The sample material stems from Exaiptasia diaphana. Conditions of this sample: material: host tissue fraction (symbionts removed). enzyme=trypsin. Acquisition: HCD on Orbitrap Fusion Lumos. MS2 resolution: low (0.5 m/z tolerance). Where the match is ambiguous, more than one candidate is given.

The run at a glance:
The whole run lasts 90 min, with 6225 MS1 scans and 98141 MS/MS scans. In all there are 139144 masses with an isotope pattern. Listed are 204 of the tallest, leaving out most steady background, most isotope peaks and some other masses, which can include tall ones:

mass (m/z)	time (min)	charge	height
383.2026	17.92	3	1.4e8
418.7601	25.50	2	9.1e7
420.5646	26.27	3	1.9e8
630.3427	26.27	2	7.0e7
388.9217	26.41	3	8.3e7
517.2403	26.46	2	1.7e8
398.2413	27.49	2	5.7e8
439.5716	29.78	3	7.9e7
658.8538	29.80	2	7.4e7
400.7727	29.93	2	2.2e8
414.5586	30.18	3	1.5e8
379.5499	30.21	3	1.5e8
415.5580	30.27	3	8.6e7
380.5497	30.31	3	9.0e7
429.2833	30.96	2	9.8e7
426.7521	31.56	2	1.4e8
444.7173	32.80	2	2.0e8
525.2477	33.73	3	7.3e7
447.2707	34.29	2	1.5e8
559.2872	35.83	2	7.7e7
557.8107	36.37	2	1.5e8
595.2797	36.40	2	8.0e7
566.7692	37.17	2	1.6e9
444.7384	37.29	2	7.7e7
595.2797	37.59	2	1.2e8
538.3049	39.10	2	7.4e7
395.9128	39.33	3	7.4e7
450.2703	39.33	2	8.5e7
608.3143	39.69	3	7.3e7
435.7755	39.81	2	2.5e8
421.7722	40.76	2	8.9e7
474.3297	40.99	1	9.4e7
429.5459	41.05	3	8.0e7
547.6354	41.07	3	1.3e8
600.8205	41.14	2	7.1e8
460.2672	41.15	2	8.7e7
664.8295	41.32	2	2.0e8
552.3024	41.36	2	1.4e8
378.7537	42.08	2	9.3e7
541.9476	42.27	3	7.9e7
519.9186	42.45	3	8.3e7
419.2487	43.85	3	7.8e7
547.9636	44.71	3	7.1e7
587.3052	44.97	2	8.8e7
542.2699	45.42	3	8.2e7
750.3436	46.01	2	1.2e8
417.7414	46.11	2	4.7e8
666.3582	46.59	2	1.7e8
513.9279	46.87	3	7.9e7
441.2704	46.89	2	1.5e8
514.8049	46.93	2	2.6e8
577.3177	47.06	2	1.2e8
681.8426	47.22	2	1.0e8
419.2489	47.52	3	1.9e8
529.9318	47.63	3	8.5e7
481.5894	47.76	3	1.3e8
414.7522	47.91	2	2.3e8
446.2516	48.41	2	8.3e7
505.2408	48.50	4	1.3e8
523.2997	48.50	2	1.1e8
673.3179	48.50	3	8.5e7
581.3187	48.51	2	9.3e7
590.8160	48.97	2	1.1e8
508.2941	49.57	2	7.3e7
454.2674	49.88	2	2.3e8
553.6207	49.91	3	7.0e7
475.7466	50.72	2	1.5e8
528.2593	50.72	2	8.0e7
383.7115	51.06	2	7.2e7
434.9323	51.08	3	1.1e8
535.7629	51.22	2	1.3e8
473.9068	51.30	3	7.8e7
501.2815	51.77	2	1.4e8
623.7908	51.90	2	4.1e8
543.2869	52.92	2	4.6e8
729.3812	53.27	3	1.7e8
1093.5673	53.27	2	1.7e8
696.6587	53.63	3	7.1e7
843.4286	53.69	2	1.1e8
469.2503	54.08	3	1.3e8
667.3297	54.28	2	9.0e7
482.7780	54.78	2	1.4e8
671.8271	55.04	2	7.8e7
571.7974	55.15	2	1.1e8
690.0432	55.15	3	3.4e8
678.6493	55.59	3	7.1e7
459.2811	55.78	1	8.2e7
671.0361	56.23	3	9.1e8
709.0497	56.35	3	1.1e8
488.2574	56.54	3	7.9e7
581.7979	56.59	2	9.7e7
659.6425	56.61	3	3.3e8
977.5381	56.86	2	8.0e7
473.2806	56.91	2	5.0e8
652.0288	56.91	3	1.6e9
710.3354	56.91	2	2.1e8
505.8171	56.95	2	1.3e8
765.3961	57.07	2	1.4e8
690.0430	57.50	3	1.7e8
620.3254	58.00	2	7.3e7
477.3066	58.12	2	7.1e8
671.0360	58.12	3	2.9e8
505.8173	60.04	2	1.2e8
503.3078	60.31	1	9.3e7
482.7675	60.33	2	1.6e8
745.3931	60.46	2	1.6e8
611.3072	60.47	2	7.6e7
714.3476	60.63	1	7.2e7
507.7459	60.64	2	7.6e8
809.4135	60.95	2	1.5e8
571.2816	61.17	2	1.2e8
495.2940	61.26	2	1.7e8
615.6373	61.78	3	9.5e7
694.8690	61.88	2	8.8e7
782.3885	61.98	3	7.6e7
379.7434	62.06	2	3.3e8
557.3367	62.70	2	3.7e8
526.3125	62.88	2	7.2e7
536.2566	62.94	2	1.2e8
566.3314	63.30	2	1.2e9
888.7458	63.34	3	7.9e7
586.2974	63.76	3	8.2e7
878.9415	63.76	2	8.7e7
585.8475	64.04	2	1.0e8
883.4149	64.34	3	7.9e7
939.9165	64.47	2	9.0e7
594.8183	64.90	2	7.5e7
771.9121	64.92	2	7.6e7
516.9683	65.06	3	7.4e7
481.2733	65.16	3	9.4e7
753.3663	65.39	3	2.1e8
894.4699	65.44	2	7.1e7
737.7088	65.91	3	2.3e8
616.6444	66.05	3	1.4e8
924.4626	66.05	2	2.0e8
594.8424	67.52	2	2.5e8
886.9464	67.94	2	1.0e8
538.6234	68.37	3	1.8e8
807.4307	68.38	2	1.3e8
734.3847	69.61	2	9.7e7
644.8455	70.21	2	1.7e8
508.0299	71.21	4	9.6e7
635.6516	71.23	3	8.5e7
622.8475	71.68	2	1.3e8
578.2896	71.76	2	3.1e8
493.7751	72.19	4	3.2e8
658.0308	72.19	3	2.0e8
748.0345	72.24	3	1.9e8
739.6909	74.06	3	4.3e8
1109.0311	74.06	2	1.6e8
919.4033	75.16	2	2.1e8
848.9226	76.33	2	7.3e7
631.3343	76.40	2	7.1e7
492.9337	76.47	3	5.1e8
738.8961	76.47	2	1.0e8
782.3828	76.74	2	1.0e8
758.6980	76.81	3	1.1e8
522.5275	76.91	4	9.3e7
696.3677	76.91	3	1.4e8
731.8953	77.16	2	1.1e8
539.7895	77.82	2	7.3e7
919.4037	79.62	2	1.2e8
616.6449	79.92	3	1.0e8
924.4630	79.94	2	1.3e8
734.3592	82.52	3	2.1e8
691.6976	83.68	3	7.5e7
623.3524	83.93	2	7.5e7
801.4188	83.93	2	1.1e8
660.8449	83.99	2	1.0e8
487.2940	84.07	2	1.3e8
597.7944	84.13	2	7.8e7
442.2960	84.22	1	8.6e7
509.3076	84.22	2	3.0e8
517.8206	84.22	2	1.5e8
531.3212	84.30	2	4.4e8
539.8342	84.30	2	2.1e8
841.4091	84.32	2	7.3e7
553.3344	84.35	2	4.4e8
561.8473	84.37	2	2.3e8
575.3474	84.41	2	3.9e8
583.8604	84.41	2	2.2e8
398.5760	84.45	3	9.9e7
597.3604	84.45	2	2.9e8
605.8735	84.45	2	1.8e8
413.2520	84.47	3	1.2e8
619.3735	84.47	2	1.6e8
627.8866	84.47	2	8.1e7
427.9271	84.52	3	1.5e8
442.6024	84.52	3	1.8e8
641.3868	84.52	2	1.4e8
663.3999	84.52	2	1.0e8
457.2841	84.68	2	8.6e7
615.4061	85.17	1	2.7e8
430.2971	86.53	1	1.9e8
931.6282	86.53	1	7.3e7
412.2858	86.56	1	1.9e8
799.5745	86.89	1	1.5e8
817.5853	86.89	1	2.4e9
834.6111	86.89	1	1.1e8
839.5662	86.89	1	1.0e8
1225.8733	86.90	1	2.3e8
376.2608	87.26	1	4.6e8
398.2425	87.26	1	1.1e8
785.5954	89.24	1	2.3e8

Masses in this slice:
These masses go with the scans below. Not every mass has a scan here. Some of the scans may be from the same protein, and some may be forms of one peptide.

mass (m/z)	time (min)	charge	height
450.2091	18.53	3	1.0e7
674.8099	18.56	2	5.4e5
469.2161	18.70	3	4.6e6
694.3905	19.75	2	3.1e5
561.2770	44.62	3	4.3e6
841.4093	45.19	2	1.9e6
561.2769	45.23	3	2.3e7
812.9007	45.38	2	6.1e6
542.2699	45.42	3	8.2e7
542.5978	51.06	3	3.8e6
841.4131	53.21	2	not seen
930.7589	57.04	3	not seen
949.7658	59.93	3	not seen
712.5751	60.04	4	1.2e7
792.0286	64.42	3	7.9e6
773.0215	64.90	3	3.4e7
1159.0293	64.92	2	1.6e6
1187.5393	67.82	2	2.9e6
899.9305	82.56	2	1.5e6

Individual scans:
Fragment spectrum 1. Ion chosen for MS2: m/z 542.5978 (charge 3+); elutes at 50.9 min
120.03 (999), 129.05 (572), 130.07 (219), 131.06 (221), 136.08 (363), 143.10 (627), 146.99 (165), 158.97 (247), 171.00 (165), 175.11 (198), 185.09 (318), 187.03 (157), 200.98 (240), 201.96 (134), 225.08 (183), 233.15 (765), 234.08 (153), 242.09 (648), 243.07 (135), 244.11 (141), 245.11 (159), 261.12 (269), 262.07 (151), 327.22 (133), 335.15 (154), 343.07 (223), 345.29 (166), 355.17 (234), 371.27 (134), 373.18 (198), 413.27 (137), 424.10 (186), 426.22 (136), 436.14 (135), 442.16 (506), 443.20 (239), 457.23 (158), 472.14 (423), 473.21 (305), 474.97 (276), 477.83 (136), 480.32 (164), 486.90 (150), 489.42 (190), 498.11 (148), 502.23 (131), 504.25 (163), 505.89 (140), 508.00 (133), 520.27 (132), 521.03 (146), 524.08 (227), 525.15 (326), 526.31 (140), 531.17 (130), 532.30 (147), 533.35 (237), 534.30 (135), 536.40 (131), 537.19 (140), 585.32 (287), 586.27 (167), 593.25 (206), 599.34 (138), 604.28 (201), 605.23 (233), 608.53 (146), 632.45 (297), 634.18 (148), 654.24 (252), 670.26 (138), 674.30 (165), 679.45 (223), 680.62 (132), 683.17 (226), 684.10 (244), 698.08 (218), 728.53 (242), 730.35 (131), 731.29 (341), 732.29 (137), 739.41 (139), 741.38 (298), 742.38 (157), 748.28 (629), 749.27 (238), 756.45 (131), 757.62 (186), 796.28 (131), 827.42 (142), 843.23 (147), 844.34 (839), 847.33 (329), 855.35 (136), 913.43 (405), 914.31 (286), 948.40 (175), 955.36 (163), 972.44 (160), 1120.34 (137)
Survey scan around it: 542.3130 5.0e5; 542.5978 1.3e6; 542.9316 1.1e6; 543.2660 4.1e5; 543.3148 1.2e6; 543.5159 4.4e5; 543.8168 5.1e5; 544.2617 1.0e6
Peptide call: FLTGSGN[Deamidated]TVYLHC[Carbamidomethyl]R - 0.98
Assigned peaks: 175.11 -> y1; 335.15 -> y2; 472.14 -> y3; 585.32 -> y4; 748.28 -> y5; 847.33 -> y6; 948.40 -> y7; 474.97 -> y7++; 532.30 -> y8++; 604.28 -> y10++; 683.17 -> y12++; 261.12 -> b2; 233.15 -> a2; 120.03 -> F immonium; 136.08 -> Y immonium; 749.27 -> y5 isotope

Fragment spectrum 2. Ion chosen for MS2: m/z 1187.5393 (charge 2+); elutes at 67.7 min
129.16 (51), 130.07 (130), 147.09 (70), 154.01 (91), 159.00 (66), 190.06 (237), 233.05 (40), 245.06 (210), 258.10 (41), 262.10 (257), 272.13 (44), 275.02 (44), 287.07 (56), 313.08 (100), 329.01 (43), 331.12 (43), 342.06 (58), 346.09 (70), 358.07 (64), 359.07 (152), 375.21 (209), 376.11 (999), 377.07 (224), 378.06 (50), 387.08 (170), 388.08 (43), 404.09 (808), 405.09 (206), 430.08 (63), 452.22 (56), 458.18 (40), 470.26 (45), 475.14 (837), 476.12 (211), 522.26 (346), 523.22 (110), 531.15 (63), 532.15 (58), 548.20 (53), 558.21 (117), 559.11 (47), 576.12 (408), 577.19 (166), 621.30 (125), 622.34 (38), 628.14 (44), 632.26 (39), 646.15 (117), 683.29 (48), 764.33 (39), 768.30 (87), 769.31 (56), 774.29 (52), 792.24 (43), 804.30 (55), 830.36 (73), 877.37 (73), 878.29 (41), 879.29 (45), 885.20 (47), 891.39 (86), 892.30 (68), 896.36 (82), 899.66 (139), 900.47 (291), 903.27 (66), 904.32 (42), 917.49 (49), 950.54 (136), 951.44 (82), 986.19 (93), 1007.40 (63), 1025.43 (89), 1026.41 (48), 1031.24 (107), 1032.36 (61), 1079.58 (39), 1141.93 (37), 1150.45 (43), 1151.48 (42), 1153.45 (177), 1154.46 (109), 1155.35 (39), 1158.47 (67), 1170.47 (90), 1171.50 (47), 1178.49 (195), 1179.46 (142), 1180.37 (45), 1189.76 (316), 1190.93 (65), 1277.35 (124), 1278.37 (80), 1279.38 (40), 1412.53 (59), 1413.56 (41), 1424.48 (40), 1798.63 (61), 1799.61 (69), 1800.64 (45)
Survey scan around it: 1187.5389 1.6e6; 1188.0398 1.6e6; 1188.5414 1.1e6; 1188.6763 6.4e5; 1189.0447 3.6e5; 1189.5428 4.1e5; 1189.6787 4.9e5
Peptide call: [Carbamidomethyl]-C[Carbamidomethyl]WATPSSDSGDKEQFVFIDK - 0.75
Assigned peaks: 147.09 -> y1; 262.10 -> y2; 375.21 -> y3; 522.26 -> y4; 621.30 -> y5; 768.30 -> y6; 896.36 -> y7; 1025.43 -> y8; 1153.45 -> y9; 764.33 -> y13++; 950.54 -> y17++; 986.19 -> y18++; 404.09 -> b2; 475.14 -> b3; 576.12 -> b4; 130.07 -> y1-NH3; 245.06 -> y2-NH3; 358.07 -> y3-NH3; 1007.40 -> y8-H2O; 387.08 -> b2-NH3; 558.21 -> b4-H2O; 1031.24 -> b9-H2O; 190.06 -> a1; 376.11 -> a2; 548.20 -> a4; 1178.49 -> prec-H2O++; 159.00 -> W immonium; 388.08 -> b2-NH3 isotope; 405.09 -> b2 isotope; 476.12 -> b3 isotope; 523.22 -> y4 isotope; 577.19 -> b4 isotope; 622.34 -> y5 isotope; 769.31 -> y6 isotope; 1026.41 -> y8 isotope; 1154.46 -> y9 isotope

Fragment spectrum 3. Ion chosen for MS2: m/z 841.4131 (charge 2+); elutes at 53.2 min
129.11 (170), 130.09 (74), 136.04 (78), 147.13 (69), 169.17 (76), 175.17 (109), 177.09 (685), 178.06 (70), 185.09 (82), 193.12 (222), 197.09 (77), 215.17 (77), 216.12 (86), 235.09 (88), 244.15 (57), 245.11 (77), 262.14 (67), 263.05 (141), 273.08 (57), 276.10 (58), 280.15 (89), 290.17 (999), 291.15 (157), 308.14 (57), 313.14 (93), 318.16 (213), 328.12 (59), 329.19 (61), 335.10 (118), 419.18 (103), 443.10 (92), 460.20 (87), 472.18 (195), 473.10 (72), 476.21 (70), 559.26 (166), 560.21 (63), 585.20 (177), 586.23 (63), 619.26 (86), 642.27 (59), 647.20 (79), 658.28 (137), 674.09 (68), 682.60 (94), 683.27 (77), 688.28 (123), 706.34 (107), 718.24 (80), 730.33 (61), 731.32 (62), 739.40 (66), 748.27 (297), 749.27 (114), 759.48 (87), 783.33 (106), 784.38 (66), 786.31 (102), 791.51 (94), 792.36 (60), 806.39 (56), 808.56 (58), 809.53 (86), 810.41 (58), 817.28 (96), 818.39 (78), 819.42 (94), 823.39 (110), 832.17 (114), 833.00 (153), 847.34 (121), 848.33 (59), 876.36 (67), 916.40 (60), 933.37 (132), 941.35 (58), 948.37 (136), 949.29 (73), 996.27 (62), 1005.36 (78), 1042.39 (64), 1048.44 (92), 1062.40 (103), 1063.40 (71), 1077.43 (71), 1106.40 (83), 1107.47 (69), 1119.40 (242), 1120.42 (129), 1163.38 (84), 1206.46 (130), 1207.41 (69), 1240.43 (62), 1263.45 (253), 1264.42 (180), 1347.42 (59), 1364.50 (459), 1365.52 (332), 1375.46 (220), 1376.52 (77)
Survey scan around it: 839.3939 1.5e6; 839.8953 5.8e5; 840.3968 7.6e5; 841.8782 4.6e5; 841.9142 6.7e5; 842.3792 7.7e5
Compared with scan 1, the neutral mass is about 56.04 Da heavier. The peaks in common include scan 1's y1, y2, y3, y4, y5, y6 and y7.
Peptide call: [Carbamidomethyl]-FLTGSGNTVYLHC[Carbamidomethyl]R - 0.80
Assigned peaks: 175.17 -> y1; 335.10 -> y2; 472.18 -> y3; 585.20 -> y4; 748.27 -> y5; 847.34 -> y6; 948.37 -> y7; 1062.40 -> y8; 1119.40 -> y9; 1206.46 -> y10; 1263.45 -> y11; 1364.50 -> y12; 739.40 -> y13++; 318.16 -> b2; 419.18 -> b3; 476.21 -> b4; 731.32 -> y5-NH3; 817.28 -> b8-H2O; 916.40 -> b9-H2O; 177.09 -> a1; 290.17 -> a2; 832.17 -> prec-H2O++; 136.04 -> Y immonium; 473.10 -> y3 isotope; 586.23 -> y4 isotope; 749.27 -> y5 isotope; 848.33 -> y6 isotope; 949.29 -> y7 isotope; 1063.40 -> y8 isotope; 1120.42 -> y9 isotope; 1207.41 -> y10 isotope; 1264.42 -> y11 isotope; 1365.52 -> y12 isotope

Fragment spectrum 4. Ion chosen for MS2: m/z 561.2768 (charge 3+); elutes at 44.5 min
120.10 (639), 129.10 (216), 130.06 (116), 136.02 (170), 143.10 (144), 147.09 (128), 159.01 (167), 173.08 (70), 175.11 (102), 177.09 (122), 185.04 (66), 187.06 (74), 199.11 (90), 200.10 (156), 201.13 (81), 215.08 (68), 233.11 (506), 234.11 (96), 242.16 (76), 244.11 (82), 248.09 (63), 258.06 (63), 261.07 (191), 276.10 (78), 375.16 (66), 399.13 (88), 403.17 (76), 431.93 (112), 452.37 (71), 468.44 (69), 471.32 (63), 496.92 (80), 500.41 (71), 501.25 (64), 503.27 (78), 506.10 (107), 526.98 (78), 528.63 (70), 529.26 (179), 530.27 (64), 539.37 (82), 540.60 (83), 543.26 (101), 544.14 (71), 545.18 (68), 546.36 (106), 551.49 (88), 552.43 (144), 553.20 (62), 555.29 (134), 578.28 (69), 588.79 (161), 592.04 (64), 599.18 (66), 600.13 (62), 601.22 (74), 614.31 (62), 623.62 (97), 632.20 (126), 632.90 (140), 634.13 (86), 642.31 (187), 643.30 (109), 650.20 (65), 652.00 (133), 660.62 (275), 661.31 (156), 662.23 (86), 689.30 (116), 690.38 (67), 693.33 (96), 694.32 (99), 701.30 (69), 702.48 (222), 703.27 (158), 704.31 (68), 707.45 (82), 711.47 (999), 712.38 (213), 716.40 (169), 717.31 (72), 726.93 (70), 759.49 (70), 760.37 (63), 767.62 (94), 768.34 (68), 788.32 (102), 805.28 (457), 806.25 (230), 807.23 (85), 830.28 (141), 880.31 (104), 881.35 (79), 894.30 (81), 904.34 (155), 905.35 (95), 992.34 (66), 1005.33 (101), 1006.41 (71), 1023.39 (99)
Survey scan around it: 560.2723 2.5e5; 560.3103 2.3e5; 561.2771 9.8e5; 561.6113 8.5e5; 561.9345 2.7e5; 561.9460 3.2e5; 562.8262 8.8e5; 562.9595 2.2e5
Relative to scan 1, this peptide measures about 56.04 Da heavier. Recurring here: scan 1's b2 and y1. Shifted by that mass, divided by the ion's charge: scan 1's y7++ to 503.27, y10++ to 632.20, y12++ to 711.47.
Peptide call: FLTGSGNTVYLH[Carbamidomethyl]C[Carbamidomethyl]R - 0.90
Assigned peaks: 175.11 -> y1; 529.26 -> y3; 642.31 -> y4; 805.28 -> y5; 403.17 -> y5++; 904.34 -> y6; 1005.33 -> y7; 503.27 -> y7++; 588.79 -> y9++; 632.20 -> y10++; 711.47 -> y12++; 261.07 -> b2; 506.10 -> b5; 788.32 -> y5-NH3; 233.11 -> a2; 555.29 -> prec-H2O+++; 120.10 -> F immonium; 136.02 -> Y immonium; 530.27 -> y3 isotope; 806.25 -> y5 isotope; 905.35 -> y6 isotope; 1006.41 -> y7 isotope

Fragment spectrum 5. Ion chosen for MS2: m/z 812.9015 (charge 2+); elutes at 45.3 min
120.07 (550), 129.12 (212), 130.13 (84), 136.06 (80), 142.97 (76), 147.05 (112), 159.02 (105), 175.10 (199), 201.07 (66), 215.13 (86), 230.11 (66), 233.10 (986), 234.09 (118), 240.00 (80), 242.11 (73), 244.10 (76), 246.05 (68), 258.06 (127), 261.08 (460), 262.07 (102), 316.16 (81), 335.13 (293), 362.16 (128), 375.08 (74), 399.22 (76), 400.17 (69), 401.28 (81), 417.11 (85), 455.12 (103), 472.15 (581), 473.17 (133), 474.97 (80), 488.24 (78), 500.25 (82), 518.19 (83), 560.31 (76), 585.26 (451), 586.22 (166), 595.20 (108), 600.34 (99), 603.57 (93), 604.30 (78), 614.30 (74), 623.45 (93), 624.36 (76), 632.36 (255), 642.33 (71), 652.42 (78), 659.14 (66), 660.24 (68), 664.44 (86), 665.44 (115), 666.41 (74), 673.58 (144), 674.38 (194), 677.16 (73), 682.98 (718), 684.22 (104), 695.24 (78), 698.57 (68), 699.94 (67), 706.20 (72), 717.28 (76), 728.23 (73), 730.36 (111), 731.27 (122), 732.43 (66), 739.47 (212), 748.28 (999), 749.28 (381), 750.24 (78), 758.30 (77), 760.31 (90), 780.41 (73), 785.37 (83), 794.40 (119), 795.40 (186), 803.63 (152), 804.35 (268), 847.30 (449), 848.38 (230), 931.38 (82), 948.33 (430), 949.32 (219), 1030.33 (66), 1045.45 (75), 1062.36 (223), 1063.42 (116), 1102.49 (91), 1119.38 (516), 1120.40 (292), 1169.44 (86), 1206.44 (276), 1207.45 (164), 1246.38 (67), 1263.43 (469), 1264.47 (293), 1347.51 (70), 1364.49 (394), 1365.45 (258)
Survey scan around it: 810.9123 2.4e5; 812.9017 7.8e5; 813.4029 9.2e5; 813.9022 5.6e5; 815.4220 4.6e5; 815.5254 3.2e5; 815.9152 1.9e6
Relative to scan 4, this peptide measures about 57.02 Da lighter. The peaks in common include scan 4's b2 and y1. Moved by the same mass: scan 4's y3 to 472.15, y4 to 585.26, y5 to 748.28, y6 to 847.30, y7 to 948.33.
Peptide call: FLTGSGNTVYLHC[Carbamidomethyl]R - 0.99
Assigned peaks: 175.10 -> y1; 335.13 -> y2; 472.15 -> y3; 585.26 -> y4; 748.28 -> y5; 847.30 -> y6; 948.33 -> y7; 1062.36 -> y8; 1119.38 -> y9; 560.31 -> y9++; 1206.44 -> y10; 603.57 -> y10++; 1263.43 -> y11; 632.36 -> y11++; 1364.49 -> y12; 682.98 -> y12++; 739.47 -> y13++; 261.08 -> b2; 362.16 -> b3; 677.16 -> b7; 455.12 -> y3-NH3; 931.38 -> y7-NH3; 1045.45 -> y8-NH3; 1246.38 -> y11-NH3; 1347.51 -> y12-NH3; 488.24 -> b5-H2O; 659.14 -> b7-H2O; 660.24 -> b7-NH3; 760.31 -> b8-H2O; 233.10 -> a2; 803.63 -> prec-H2O++; 136.06 -> Y immonium; 473.17 -> y3 isotope; 586.22 -> y4 isotope; 749.28 -> y5 isotope; 848.38 -> y6 isotope; 949.32 -> y7 isotope; 1063.42 -> y8 isotope; 1120.40 -> y9 isotope; 1207.45 -> y10 isotope; 1264.47 -> y11 isotope; 1365.45 -> y12 isotope

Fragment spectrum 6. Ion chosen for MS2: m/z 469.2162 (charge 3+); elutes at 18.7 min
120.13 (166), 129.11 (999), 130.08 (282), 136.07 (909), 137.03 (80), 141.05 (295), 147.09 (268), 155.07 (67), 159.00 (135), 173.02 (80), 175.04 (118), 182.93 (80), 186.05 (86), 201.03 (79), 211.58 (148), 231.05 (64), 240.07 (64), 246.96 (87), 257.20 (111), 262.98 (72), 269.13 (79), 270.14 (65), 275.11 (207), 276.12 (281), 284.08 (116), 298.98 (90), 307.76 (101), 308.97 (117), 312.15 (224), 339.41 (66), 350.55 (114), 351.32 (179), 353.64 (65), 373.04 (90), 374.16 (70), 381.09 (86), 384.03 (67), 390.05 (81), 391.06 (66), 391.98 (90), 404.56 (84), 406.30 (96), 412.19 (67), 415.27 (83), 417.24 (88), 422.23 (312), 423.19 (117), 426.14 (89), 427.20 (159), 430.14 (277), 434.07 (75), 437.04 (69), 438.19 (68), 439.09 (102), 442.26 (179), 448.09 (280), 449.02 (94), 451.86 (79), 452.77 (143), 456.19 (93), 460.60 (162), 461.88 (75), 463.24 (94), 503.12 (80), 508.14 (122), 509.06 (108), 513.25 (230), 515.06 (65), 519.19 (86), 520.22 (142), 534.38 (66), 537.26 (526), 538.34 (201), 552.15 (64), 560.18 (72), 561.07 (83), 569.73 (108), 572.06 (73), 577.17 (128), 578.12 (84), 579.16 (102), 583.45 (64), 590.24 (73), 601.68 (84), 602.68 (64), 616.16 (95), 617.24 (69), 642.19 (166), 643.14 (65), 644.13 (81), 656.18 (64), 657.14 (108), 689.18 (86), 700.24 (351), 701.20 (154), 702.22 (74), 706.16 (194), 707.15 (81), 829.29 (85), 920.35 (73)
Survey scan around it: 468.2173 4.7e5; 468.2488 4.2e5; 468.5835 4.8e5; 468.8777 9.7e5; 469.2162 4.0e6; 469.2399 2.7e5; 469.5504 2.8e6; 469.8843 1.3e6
Peptide call: [Carbamidomethyl]-KEDM[Oxidation]EYDFKK - 0.40 / KED[Carbamidomethyl]M[Oxidation]EYDFKK - 0.30 / KE[Carbamidomethyl]DM[Oxidation]EYDFKK - 0.15
Same sequence; the site is what is uncertain.
Assigned peaks under the best match: 147.09 -> y1; 275.11 -> y2; 422.23 -> y3; 537.26 -> y4; 269.13 -> y4++; 700.24 -> y5; 350.55 -> y5++; 829.29 -> y6; 415.27 -> y6++; 186.05 -> b1; 430.14 -> b3; 577.17 -> b4; 706.16 -> b5; 353.64 -> b5++; 129.11 -> y1-H2O; 257.20 -> y2-H2O; 520.22 -> y4-NH3; 412.19 -> b3-H2O; 560.18 -> b4-NH3; 120.13 -> F immonium; 136.07 -> Y immonium; 423.19 -> y3 isotope; 538.34 -> y4 isotope; 701.20 -> y5 isotope; 707.15 -> b5 isotope

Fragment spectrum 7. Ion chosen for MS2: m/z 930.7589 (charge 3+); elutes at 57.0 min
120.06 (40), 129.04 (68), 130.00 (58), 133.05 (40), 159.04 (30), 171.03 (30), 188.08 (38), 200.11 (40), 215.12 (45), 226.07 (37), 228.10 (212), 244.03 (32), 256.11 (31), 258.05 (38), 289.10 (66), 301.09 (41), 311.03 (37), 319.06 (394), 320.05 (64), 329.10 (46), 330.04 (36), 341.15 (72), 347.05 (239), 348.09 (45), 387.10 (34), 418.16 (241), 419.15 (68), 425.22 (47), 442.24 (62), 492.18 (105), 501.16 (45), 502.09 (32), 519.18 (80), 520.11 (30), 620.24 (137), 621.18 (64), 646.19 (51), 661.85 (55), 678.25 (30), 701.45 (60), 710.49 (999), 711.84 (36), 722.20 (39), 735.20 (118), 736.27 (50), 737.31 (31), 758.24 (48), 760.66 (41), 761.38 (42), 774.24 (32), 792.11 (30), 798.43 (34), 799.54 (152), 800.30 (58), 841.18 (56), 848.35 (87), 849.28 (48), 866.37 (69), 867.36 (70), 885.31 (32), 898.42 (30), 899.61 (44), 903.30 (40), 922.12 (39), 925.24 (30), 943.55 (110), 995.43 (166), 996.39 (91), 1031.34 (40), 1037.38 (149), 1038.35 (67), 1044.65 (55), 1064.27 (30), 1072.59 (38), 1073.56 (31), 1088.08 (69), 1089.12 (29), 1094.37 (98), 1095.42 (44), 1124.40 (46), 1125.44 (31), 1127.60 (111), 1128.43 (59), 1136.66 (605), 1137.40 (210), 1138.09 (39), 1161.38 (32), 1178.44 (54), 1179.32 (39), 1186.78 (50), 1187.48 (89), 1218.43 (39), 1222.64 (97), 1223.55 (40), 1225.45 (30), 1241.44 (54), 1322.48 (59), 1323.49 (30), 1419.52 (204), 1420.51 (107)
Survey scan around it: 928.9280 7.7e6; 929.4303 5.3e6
Peptide call: C[Carbamidomethyl]WATPSSDSGDKEQFVFIDKGC[Carbamidomethyl]QK - 0.99
Assigned peaks: 492.18 -> y4; 620.24 -> y5; 735.20 -> y6; 848.35 -> y7; 995.43 -> y8; 1094.37 -> y9; 943.55 -> y16++; 1088.08 -> y19++; 1136.66 -> y20++; 1187.48 -> y21++; 1222.64 -> y22++; 347.05 -> b2; 519.18 -> b4; 898.42 -> b16++; 1322.48 -> b23++; 258.05 -> y2-NH3; 1127.60 -> y20-H2O++; 501.16 -> b4-H2O; 1031.34 -> b10-H2O; 133.05 -> a1; 319.06 -> a2; 418.16 -> b3 or y3-NH3; 120.06 -> F immonium; 159.04 -> W immonium; 520.11 -> b4 isotope; 621.18 -> y5 isotope; 736.27 -> y6 isotope; 849.28 -> y7 isotope; 996.39 -> y8 isotope; 1095.42 -> y9 isotope

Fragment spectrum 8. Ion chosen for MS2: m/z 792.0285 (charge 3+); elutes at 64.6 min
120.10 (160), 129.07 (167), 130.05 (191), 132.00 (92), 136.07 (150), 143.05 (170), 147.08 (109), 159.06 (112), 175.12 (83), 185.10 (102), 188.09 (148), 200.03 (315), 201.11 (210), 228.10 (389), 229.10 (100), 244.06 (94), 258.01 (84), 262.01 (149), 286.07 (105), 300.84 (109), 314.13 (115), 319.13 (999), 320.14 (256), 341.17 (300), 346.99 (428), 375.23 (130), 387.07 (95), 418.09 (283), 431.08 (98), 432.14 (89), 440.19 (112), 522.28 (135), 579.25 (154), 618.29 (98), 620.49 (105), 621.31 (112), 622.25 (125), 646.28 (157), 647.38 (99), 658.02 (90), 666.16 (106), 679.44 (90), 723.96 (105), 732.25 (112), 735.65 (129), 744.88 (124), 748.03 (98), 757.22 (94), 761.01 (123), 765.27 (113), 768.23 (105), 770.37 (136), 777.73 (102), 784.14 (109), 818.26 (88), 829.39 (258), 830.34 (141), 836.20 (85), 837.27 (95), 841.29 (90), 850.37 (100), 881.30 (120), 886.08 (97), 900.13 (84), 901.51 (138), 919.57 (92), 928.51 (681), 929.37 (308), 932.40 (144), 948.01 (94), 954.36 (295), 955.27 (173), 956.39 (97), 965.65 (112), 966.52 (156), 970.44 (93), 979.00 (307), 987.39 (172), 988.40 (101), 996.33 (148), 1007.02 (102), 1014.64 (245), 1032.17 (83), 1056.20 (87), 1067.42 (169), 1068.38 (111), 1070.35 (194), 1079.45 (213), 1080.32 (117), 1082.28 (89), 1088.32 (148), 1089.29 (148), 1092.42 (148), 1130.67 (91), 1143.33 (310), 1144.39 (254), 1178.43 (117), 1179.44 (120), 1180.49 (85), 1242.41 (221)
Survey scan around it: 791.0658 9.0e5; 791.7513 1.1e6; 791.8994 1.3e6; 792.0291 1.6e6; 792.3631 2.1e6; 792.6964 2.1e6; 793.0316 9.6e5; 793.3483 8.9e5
Against scan 7, the neutral mass is about 416.19 Da lighter. The peaks in common include scan 7's b2. Moved by the same mass, divided by the ion's charge: that scan's y16++ to 735.65 (y12++ here), y20++ to 928.51 (y16++ here), y21++ to 979.00 (y17++ here), y22++ to 1014.64 (y18++ here).
Peptide call: C[Carbamidomethyl]WATPSSDSGDKE[Carbamidomethyl]QFVFIDK - 0.55 / C[Carbamidomethyl]WATPSSDSGD[Carbamidomethyl]KEQFVFIDK - 0.10
Same sequence; the site is what is uncertain.
Assigned peaks under the best match: 147.08 -> y1; 262.01 -> y2; 375.23 -> y3; 522.28 -> y4; 621.31 -> y5; 768.23 -> y6; 735.65 -> y12++; 928.51 -> y16++; 979.00 -> y17++; 1014.64 -> y18++; 346.99 -> b2; 418.09 -> b3; 129.07 -> y1-H2O; 319.13 -> a2; 120.10 -> F immonium; 159.06 -> W immonium

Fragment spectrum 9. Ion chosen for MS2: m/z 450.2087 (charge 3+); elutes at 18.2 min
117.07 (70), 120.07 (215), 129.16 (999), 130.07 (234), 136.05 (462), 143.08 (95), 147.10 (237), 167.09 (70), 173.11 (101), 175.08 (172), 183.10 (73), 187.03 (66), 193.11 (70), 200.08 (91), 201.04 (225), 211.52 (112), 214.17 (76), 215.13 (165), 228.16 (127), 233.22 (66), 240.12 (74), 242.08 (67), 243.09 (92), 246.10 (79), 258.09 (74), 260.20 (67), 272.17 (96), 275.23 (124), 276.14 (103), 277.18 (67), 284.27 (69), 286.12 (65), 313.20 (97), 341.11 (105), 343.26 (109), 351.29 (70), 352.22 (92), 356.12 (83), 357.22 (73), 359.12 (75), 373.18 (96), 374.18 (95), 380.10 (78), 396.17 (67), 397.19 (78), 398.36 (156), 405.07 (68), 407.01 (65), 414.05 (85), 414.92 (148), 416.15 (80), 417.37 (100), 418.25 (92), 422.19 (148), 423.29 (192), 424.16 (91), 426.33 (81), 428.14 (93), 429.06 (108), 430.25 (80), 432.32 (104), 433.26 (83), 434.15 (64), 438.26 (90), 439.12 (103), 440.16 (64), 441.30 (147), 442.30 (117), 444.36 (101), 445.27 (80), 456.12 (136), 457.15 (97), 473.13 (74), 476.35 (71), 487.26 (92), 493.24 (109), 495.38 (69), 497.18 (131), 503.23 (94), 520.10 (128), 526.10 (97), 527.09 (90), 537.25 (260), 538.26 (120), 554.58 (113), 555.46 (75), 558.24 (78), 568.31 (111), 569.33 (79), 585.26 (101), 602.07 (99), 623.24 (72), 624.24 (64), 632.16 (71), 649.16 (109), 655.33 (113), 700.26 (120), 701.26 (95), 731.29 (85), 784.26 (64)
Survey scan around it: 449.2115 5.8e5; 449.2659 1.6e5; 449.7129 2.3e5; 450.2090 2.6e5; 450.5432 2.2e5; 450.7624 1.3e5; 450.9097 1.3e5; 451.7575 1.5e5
Peptide call: KEDM[Oxidation]EYDFKK - 0.99
Assigned peaks: 147.10 -> y1; 275.23 -> y2; 422.19 -> y3; 537.25 -> y4; 700.26 -> y5; 373.18 -> b3; 187.03 -> b3++; 520.10 -> b4; 649.16 -> b5; 240.12 -> b2-H2O; 356.12 -> b3-NH3; 632.16 -> b5-NH3; 120.07 -> F immonium; 136.05 -> Y immonium; 538.26 -> y4 isotope

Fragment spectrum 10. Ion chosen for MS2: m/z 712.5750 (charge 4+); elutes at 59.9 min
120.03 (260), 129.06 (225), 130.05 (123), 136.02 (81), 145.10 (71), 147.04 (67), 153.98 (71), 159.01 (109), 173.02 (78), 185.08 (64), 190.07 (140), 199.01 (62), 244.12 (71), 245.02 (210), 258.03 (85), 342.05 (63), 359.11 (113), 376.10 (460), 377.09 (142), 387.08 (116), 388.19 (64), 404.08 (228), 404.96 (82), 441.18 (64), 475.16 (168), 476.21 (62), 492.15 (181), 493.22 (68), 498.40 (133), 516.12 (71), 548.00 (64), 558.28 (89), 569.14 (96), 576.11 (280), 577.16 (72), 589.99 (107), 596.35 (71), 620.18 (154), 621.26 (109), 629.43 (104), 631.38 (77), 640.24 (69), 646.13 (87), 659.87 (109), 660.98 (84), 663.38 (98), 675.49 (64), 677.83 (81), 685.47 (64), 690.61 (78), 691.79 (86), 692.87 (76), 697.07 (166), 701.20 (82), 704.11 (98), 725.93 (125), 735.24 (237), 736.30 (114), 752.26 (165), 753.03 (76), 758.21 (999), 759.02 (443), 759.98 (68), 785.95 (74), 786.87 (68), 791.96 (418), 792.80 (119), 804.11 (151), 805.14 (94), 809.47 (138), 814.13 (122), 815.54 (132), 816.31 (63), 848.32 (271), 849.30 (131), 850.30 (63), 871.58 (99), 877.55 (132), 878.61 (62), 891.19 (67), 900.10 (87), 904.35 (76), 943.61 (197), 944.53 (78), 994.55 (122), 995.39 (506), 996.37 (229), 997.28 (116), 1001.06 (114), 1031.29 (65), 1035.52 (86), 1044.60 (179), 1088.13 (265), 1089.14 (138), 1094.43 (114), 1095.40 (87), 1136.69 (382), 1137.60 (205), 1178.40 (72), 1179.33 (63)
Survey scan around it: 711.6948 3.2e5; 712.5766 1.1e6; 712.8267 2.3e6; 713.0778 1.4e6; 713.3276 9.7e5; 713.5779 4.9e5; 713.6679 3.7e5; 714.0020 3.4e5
Relative to scan 7, this peptide measures about 57.02 Da heavier. Shared peaks include that scan's y5, y6, y7, y8, y9, y16++, y19++ and y20++. Moved by the same mass: scan 7's b2 to 404.08, b4 to 576.11.
Peptide call: [Carbamidomethyl]-C[Carbamidomethyl]WATPSSDSGDKEQFVFIDKGC[Carbamidomethyl]QK - 0.60
Assigned peaks: 147.04 -> y1; 492.15 -> y4; 620.18 -> y5; 735.24 -> y6; 848.32 -> y7; 995.39 -> y8; 498.40 -> y8++; 1094.43 -> y9; 814.13 -> y13++; 871.58 -> y14++; 900.10 -> y15++; 943.61 -> y16++; 1001.06 -> y17++; 1044.60 -> y18++; 1088.13 -> y19++; 1136.69 -> y20++; 758.21 -> y20+++; 791.96 -> y21+++; 404.08 -> b2; 475.16 -> b3; 576.11 -> b4; 129.06 -> y1-H2O; 258.03 -> y2-NH3; 1031.29 -> b9-H2O; 376.10 -> a2; 877.55 -> b15++ or y23+++; 120.03 -> F immonium; 159.01 -> W immonium; 404.96 -> b2 isotope; 476.21 -> b3 isotope; 493.22 -> y4 isotope; 577.16 -> b4 isotope; 736.30 -> y6 isotope; 849.30 -> y7 isotope; 996.37 -> y8 isotope; 1095.40 -> y9 isotope

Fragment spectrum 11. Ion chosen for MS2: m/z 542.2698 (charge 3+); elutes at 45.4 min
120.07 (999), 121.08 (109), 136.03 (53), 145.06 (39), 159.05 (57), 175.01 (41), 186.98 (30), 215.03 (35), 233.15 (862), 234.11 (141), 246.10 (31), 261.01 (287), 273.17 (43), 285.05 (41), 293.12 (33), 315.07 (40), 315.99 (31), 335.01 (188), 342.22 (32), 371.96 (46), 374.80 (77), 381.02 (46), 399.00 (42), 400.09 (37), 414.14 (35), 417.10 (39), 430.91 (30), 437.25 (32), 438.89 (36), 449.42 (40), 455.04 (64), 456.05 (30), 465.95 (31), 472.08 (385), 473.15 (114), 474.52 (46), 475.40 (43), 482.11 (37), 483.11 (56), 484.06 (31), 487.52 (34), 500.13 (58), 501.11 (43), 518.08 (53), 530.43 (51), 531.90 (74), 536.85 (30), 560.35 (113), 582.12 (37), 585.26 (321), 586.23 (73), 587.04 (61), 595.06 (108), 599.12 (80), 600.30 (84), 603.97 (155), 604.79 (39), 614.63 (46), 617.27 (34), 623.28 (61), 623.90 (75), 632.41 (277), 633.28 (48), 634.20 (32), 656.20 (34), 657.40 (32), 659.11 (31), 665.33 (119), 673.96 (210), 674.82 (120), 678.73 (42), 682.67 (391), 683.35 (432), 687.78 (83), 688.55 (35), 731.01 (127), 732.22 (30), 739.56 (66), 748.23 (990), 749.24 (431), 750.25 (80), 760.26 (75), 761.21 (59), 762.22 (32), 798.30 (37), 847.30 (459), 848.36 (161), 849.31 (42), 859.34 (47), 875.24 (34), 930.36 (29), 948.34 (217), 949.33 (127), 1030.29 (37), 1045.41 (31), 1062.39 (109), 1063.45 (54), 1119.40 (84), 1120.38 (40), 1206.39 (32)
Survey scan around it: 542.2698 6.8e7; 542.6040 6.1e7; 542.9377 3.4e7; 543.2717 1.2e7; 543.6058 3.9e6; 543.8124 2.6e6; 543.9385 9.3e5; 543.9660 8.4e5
The same neutral mass as scan 5, at another charge and at about the same time. The peaks in common include scan 5's y7, y8, y9, y9++, y10, y10++, y11++ and y12++.
Peptide call: FLTGSGNTVYLHC[Carbamidomethyl]R - 0.99
Assigned peaks: 175.01 -> y1; 335.01 -> y2; 472.08 -> y3; 585.26 -> y4; 748.23 -> y5; 847.30 -> y6; 948.34 -> y7; 1062.39 -> y8; 1119.40 -> y9; 560.35 -> y9++; 1206.39 -> y10; 603.97 -> y10++; 632.41 -> y11++; 682.67 -> y12++; 261.01 -> b2; 455.04 -> y3-NH3; 760.26 -> b8-H2O; 859.34 -> b9-H2O; 233.15 -> a2; 120.07 -> F immonium; 136.03 -> Y immonium; 473.15 -> y3 isotope; 586.23 -> y4 isotope; 749.24 -> y5 isotope; 848.36 -> y6 isotope; 949.33 -> y7 isotope; 1063.45 -> y8 isotope; 1120.38 -> y9 isotope

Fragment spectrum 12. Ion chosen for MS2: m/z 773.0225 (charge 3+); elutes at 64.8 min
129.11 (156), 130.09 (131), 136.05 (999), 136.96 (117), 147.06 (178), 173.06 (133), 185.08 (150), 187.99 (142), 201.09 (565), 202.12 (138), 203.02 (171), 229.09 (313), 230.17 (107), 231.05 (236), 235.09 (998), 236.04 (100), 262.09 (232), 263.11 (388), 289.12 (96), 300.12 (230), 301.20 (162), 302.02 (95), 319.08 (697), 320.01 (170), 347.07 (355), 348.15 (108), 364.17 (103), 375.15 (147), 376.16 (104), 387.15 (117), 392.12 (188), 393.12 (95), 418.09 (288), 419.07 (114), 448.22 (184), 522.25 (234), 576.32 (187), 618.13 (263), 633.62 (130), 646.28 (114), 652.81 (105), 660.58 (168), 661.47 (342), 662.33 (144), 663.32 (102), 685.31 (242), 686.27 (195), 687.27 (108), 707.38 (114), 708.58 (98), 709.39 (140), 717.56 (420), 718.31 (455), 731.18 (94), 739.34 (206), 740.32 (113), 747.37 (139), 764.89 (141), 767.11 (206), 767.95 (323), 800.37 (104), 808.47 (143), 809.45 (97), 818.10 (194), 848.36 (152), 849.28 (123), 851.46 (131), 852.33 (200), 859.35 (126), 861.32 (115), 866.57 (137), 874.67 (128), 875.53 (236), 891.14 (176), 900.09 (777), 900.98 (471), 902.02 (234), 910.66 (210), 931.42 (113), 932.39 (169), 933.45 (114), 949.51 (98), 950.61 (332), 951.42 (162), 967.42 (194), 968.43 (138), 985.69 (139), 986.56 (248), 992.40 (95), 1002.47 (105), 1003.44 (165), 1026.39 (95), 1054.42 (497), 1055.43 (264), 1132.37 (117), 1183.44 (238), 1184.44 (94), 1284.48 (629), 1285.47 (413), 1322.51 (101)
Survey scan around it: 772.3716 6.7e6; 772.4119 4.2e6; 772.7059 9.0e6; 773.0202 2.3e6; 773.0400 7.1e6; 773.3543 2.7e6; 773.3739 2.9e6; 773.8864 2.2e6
Compared with scan 7, the neutral mass is about 473.21 Da lighter. The peaks in common include that scan's b2. Shifted by that mass, divided by the ion's charge: scan 7's y5 to 147.06 (y1 here), y6 to 262.09 (y2 here), y7 to 375.15 (y3 here), y8 to 522.25 (y4 here), y19++ to 851.46 (y15++ here).
Peptide call: C[Carbamidomethyl]WATPSSDSGDKEQFVFIDK - 0.99
Assigned peaks: 147.06 -> y1; 262.09 -> y2; 375.15 -> y3; 522.25 -> y4; 851.46 -> y15++; 900.09 -> y16++; 950.61 -> y17++; 347.07 -> b2; 418.09 -> b3; 992.40 -> b9; 685.31 -> b6-H2O; 319.08 -> a2; 419.07 -> b3 isotope

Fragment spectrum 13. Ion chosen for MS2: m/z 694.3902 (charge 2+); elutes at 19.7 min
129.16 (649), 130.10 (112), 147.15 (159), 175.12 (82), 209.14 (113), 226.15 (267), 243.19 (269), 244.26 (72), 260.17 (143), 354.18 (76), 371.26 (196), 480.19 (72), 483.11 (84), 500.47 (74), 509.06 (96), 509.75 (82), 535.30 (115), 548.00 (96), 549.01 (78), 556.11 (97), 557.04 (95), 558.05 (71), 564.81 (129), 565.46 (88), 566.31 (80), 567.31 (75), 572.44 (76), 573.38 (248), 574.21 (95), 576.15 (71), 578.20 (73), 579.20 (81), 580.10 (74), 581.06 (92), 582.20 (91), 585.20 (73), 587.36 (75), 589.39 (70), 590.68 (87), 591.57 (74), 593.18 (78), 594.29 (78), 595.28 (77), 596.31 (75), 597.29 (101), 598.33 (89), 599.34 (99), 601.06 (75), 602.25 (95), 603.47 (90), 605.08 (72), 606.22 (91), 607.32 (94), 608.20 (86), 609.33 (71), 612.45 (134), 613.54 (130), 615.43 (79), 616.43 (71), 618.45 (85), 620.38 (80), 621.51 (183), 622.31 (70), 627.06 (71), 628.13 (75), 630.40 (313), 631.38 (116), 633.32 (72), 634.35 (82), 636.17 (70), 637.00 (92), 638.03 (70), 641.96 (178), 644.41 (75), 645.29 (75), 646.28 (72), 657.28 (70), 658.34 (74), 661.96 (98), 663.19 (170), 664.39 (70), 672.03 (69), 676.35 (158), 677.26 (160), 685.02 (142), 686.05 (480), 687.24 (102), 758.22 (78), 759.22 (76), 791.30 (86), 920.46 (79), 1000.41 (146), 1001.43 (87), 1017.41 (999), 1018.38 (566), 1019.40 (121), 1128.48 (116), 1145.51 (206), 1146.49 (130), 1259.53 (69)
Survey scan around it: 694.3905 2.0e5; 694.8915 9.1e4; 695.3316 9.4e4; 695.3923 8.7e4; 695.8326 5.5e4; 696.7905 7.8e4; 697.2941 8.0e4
Peptide call: KNKPEQQFQLK - 0.99
Assigned peaks: 147.15 -> y1; 260.17 -> y2; 535.30 -> y4; 663.19 -> y5; 791.30 -> y6; 920.46 -> y7; 1017.41 -> y8; 1145.51 -> y9; 573.38 -> y9++; 1259.53 -> y10; 630.40 -> y10++; 243.19 -> b2; 371.26 -> b3; 597.29 -> b5; 1000.41 -> b8; 1128.48 -> b9; 129.16 -> y1-H2O; 645.29 -> y5-H2O; 226.15 -> b2-NH3; 354.18 -> b3-NH3; 579.20 -> b5-H2O; 1001.43 -> b8 isotope; 1018.38 -> y8 isotope; 1146.49 -> y9 isotope

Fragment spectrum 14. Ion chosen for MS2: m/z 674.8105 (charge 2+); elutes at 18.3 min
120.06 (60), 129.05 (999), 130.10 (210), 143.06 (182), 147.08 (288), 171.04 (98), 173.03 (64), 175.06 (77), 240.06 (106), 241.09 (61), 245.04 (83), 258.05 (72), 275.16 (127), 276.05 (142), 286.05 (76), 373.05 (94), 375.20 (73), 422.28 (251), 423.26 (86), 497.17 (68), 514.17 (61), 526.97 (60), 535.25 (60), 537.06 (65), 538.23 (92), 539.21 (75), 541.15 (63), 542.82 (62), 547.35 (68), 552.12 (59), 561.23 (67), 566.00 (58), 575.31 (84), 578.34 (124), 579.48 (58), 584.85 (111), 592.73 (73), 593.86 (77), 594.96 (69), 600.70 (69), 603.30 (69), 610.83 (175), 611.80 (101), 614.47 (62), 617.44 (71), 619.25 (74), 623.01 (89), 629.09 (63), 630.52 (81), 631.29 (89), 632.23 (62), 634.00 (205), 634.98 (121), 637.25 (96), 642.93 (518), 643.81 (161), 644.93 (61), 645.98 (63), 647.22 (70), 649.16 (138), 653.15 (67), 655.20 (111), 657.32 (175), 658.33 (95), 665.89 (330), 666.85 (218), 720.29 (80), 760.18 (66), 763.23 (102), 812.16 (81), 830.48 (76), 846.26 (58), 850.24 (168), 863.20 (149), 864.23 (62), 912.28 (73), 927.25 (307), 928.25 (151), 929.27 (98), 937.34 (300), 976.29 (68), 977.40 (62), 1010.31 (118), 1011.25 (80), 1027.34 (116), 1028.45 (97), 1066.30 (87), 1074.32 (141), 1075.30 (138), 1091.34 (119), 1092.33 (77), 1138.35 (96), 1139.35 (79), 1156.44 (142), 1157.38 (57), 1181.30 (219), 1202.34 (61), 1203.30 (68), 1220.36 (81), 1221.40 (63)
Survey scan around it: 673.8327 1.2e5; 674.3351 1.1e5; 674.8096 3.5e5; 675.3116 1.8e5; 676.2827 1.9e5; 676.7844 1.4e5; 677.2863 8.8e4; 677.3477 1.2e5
Same neutral mass as scan 9, at another charge and at about the same time. The peaks in common include scan 9's b3, b5, y1, y2 and y3.
Peptide call: KEDM[Oxidation]EYDFKK - 0.99
Assigned peaks: 147.08 -> y1; 275.16 -> y2; 422.28 -> y3; 976.29 -> y7; 1091.34 -> y8; 1220.36 -> y9; 610.83 -> y9++; 258.05 -> b2; 373.05 -> b3; 649.16 -> b5; 812.16 -> b6; 927.25 -> b7; 1074.32 -> b8; 129.05 -> y1-H2O; 240.06 -> b2-H2O; 665.89 -> prec-H2O++; 120.06 -> F immonium; 423.26 -> y3 isotope; 928.25 -> b7 isotope; 1092.33 -> y8 isotope; 1221.40 -> y9 isotope

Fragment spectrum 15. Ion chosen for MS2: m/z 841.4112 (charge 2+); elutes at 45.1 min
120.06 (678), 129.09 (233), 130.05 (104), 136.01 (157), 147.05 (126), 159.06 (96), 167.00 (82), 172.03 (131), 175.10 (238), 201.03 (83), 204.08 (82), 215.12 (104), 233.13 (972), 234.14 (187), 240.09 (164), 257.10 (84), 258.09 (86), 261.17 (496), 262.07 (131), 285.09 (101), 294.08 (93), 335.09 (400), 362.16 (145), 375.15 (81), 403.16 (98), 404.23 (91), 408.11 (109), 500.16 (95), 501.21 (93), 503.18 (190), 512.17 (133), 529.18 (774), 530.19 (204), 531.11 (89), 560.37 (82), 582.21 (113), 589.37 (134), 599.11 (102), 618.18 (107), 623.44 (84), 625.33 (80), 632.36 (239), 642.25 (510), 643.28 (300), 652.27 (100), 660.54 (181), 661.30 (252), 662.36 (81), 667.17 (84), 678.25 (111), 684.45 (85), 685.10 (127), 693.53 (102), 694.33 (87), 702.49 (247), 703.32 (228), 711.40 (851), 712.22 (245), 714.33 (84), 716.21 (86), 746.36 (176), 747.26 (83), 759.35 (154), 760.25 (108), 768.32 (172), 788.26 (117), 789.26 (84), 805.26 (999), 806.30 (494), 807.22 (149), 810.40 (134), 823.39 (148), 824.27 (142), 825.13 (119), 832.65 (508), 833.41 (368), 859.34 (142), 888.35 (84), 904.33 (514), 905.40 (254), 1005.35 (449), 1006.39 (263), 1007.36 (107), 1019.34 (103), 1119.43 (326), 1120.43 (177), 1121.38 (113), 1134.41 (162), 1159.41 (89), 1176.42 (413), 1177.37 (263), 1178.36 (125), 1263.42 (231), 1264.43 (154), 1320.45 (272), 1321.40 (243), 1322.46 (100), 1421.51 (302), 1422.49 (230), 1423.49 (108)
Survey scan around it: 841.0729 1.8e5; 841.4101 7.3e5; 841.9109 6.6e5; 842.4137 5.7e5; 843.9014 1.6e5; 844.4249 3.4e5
Same neutral mass as scan 4, at another charge. Recurring here: that scan's y3, y4, y5, y6, y7, y7++, y10++ and y12++.
Peptide call: FLTGSGNTVYLH[Carbamidomethyl]C[Carbamidomethyl]R - 0.90
Assigned peaks: 175.10 -> y1; 335.09 -> y2; 529.18 -> y3; 642.25 -> y4; 805.26 -> y5; 904.33 -> y6; 1005.35 -> y7; 503.18 -> y7++; 1119.43 -> y8; 560.37 -> y8++; 1176.42 -> y9; 1263.42 -> y10; 632.36 -> y10++; 1320.45 -> y11; 1421.51 -> y12; 711.40 -> y12++; 261.17 -> b2; 362.16 -> b3; 625.33 -> y4-NH3; 788.26 -> y5-NH3; 1159.41 -> y9-NH3; 859.34 -> b9-H2O; 233.13 -> a2; 832.65 -> prec-H2O++; 136.01 -> Y immonium; 530.19 -> y3 isotope; 806.30 -> y5 isotope; 905.40 -> y6 isotope; 1006.39 -> y7 isotope; 1120.43 -> y8 isotope; 1177.37 -> y9 isotope; 1264.43 -> y10 isotope; 1321.40 -> y11 isotope; 1422.49 -> y12 isotope

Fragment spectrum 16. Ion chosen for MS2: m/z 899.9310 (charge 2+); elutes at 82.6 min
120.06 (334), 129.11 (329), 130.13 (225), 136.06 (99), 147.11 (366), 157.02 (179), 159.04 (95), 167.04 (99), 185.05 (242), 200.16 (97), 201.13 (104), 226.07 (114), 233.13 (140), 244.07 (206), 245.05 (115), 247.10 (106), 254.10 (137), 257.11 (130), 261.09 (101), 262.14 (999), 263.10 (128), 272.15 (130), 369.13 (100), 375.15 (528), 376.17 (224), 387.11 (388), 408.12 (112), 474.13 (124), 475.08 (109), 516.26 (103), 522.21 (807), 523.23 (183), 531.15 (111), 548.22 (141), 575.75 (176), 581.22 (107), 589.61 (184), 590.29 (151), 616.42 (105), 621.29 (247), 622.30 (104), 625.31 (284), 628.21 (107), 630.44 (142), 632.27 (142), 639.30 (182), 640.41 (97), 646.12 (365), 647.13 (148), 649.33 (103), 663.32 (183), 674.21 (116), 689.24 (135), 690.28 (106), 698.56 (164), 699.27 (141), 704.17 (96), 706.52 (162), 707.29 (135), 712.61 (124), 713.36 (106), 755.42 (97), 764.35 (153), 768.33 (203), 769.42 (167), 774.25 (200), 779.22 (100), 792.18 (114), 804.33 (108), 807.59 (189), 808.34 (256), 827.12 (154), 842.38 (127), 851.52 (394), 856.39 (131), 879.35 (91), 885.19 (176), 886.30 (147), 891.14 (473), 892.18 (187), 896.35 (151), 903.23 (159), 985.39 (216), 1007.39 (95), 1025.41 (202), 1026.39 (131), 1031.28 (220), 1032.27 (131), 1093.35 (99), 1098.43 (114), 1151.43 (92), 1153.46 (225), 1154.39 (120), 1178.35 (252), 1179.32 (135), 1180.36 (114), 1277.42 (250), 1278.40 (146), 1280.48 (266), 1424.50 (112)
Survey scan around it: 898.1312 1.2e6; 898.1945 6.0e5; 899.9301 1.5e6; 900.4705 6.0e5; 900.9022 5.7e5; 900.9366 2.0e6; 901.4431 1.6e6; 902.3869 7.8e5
Against scan 12, this peptide measures about 518.20 Da lighter. Shared peaks include that scan's y1, y2, y3, y4 and y15++. Moved by the same mass: scan 12's b9 to 474.13 (b5 here).
Peptide call: PSSDSGDKEQFVFIDK - 0.99
Assigned peaks: 147.11 -> y1; 262.14 -> y2; 375.15 -> y3; 522.21 -> y4; 621.29 -> y5; 768.33 -> y6; 896.35 -> y7; 1025.41 -> y8; 1153.46 -> y9; 663.32 -> y11++; 764.35 -> y13++; 851.52 -> y15++; 185.05 -> b2; 272.15 -> b3; 387.11 -> b4; 474.13 -> b5; 531.15 -> b6; 646.12 -> b7; 774.25 -> b8; 903.23 -> b9; 1031.28 -> b10; 1178.35 -> b11; 1277.42 -> b12; 1424.50 -> b13; 129.11 -> y1-H2O; 879.35 -> y7-NH3; 1007.39 -> y8-H2O; 167.04 -> b2-H2O; 254.10 -> b3-H2O; 369.13 -> b4-H2O; 628.21 -> b7-H2O; 885.19 -> b9-H2O; 157.02 -> a2; 244.07 -> a3 or y2-H2O; 891.14 -> prec-H2O++; 120.06 -> F immonium; 523.23 -> y4 isotope; 622.30 -> y5 isotope; 647.13 -> b7 isotope; 1026.39 -> y8 isotope; 1032.27 -> b10 isotope; 1154.39 -> y9 isotope; 1179.32 -> b11 isotope; 1278.40 -> b12 isotope

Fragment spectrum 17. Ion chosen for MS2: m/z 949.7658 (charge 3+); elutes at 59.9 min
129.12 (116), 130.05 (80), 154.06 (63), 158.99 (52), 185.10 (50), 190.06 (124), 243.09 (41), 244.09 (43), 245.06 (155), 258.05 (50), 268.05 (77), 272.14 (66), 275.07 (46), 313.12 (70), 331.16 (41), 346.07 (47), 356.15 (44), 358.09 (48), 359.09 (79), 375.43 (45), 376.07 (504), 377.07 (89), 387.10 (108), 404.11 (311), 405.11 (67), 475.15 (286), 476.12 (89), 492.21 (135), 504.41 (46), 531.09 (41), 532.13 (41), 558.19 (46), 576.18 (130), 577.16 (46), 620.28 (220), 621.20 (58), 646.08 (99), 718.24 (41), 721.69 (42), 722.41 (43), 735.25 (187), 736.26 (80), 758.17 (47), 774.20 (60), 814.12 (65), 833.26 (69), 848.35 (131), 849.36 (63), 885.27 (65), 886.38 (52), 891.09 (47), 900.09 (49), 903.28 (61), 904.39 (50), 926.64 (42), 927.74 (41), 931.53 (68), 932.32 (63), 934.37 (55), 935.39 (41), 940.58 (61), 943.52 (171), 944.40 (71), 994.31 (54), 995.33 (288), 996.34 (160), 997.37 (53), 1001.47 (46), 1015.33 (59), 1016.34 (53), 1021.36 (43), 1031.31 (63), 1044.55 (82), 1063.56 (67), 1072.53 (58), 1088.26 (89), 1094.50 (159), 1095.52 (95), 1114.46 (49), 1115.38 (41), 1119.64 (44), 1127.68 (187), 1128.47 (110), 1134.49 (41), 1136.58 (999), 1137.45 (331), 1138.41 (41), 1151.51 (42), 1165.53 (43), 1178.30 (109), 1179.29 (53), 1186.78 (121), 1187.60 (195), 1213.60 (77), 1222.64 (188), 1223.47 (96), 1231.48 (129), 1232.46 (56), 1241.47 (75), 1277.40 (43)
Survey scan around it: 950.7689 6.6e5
Compared with scan 7, this peptide measures about 57.02 Da heavier. Recurring here: scan 7's y6, y7, y8, y9, y16++, y19++, y20++ and y22++. Moved by the same mass: scan 7's b2 to 404.11, b4 to 576.18.
Peptide call: [Carbamidomethyl]-C[Carbamidomethyl]WATPSSDSGDKEQFVFIDKGC[Carbamidomethyl]QK - 0.65
Assigned peaks: 275.07 -> y2; 492.21 -> y4; 620.28 -> y5; 735.25 -> y6; 848.35 -> y7; 995.33 -> y8; 1094.50 -> y9; 900.09 -> y15++; 943.52 -> y16++; 1044.55 -> y18++; 1088.26 -> y19++; 1136.58 -> y20++; 1222.64 -> y22++; 404.11 -> b2; 475.15 -> b3; 576.18 -> b4; 1114.46 -> b19++; 718.24 -> y6-NH3; 1127.68 -> y20-H2O++; 387.10 -> b2-NH3; 558.19 -> b4-H2O; 1031.31 -> b9-H2O; 190.06 -> a1; 376.07 -> a2; 1178.30 -> b20++ or y21-H2O++; 158.99 -> W immonium; 405.11 -> b2 isotope; 476.12 -> b3 isotope; 577.16 -> b4 isotope; 621.20 -> y5 isotope; 736.26 -> y6 isotope; 849.36 -> y7 isotope; 996.34 -> y8 isotope; 1095.52 -> y9 isotope

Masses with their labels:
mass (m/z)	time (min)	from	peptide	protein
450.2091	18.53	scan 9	KEDM[Oxidation]EYDFKK	ZP domain-containing protein (A0A913X4J0)
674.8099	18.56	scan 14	KEDM[Oxidation]EYDFKK	ZP domain-containing protein (A0A913X4J0)
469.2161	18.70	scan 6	[Carbamidomethyl]-KEDM[Oxidation]EYDFKK (site uncertain)	ZP domain-containing protein (A0A913X4J0)
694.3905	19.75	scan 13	KNKPEQQFQLK	ZP domain-containing protein (A0A913X4J0)
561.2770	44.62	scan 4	FLTGSGNTVYLH[Carbamidomethyl]C[Carbamidomethyl]R	ZP domain-containing protein (A0A913X4J0)
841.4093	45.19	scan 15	FLTGSGNTVYLH[Carbamidomethyl]C[Carbamidomethyl]R	ZP domain-containing protein (A0A913X4J0)
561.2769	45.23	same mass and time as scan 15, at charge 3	FLTGSGNTVYLH[Carbamidomethyl]C[Carbamidomethyl]R	ZP domain-containing protein (A0A913X4J0)
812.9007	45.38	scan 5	FLTGSGNTVYLHC[Carbamidomethyl]R	ZP domain-containing protein (A0A913X4J0)
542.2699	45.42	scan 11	FLTGSGNTVYLHC[Carbamidomethyl]R	ZP domain-containing protein (A0A913X4J0)
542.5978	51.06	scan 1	FLTGSGN[Deamidated]TVYLHC[Carbamidomethyl]R	ZP domain-containing protein (A0A913X4J0)
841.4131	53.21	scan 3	[Carbamidomethyl]-FLTGSGNTVYLHC[Carbamidomethyl]R (uncertain)	ZP domain-containing protein (A0A913X4J0), if the peptide is right
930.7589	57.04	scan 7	C[Carbamidomethyl]WATPSSDSGDKEQFVFIDKGC[Carbamidomethyl]QK	ZP domain-containing protein (A0A913X4J0)
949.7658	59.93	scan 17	[Carbamidomethyl]-C[Carbamidomethyl]WATPSSDSGDKEQFVFIDKGC[Carbamidomethyl]QK (uncertain)	ZP domain-containing protein (A0A913X4J0), if the peptide is right
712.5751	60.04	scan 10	[Carbamidomethyl]-C[Carbamidomethyl]WATPSSDSGDKEQFVFIDKGC[Carbamidomethyl]QK (uncertain)	ZP domain-containing protein (A0A913X4J0), if the peptide is right
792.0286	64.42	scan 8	C[Carbamidomethyl]WATPSSDSGDKE[Carbamidomethyl]QFVFIDK (uncertain)	ZP domain-containing protein (A0A913X4J0), if the peptide is right
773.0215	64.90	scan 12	C[Carbamidomethyl]WATPSSDSGDKEQFVFIDK	ZP domain-containing protein (A0A913X4J0)
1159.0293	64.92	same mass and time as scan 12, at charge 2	C[Carbamidomethyl]WATPSSDSGDKEQFVFIDK	ZP domain-containing protein (A0A913X4J0)
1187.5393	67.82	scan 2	[Carbamidomethyl]-C[Carbamidomethyl]WATPSSDSGDKEQFVFIDK (uncertain)	ZP domain-containing protein (A0A913X4J0), if the peptide is right
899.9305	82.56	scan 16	PSSDSGDKEQFVFIDK	ZP domain-containing protein (A0A913X4J0)

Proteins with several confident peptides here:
- Scans 1, 4, 5, 6, 7, 9, 11, 12, 13, 14, 15 and 16: 6 peptides of ZP domain-containing protein (A0A913X4J0). These scans cover residues 203-226, 229-248 and 252-265 of its 376 residues. Scans 2, 3, 8, 10 and 17 may belong here too.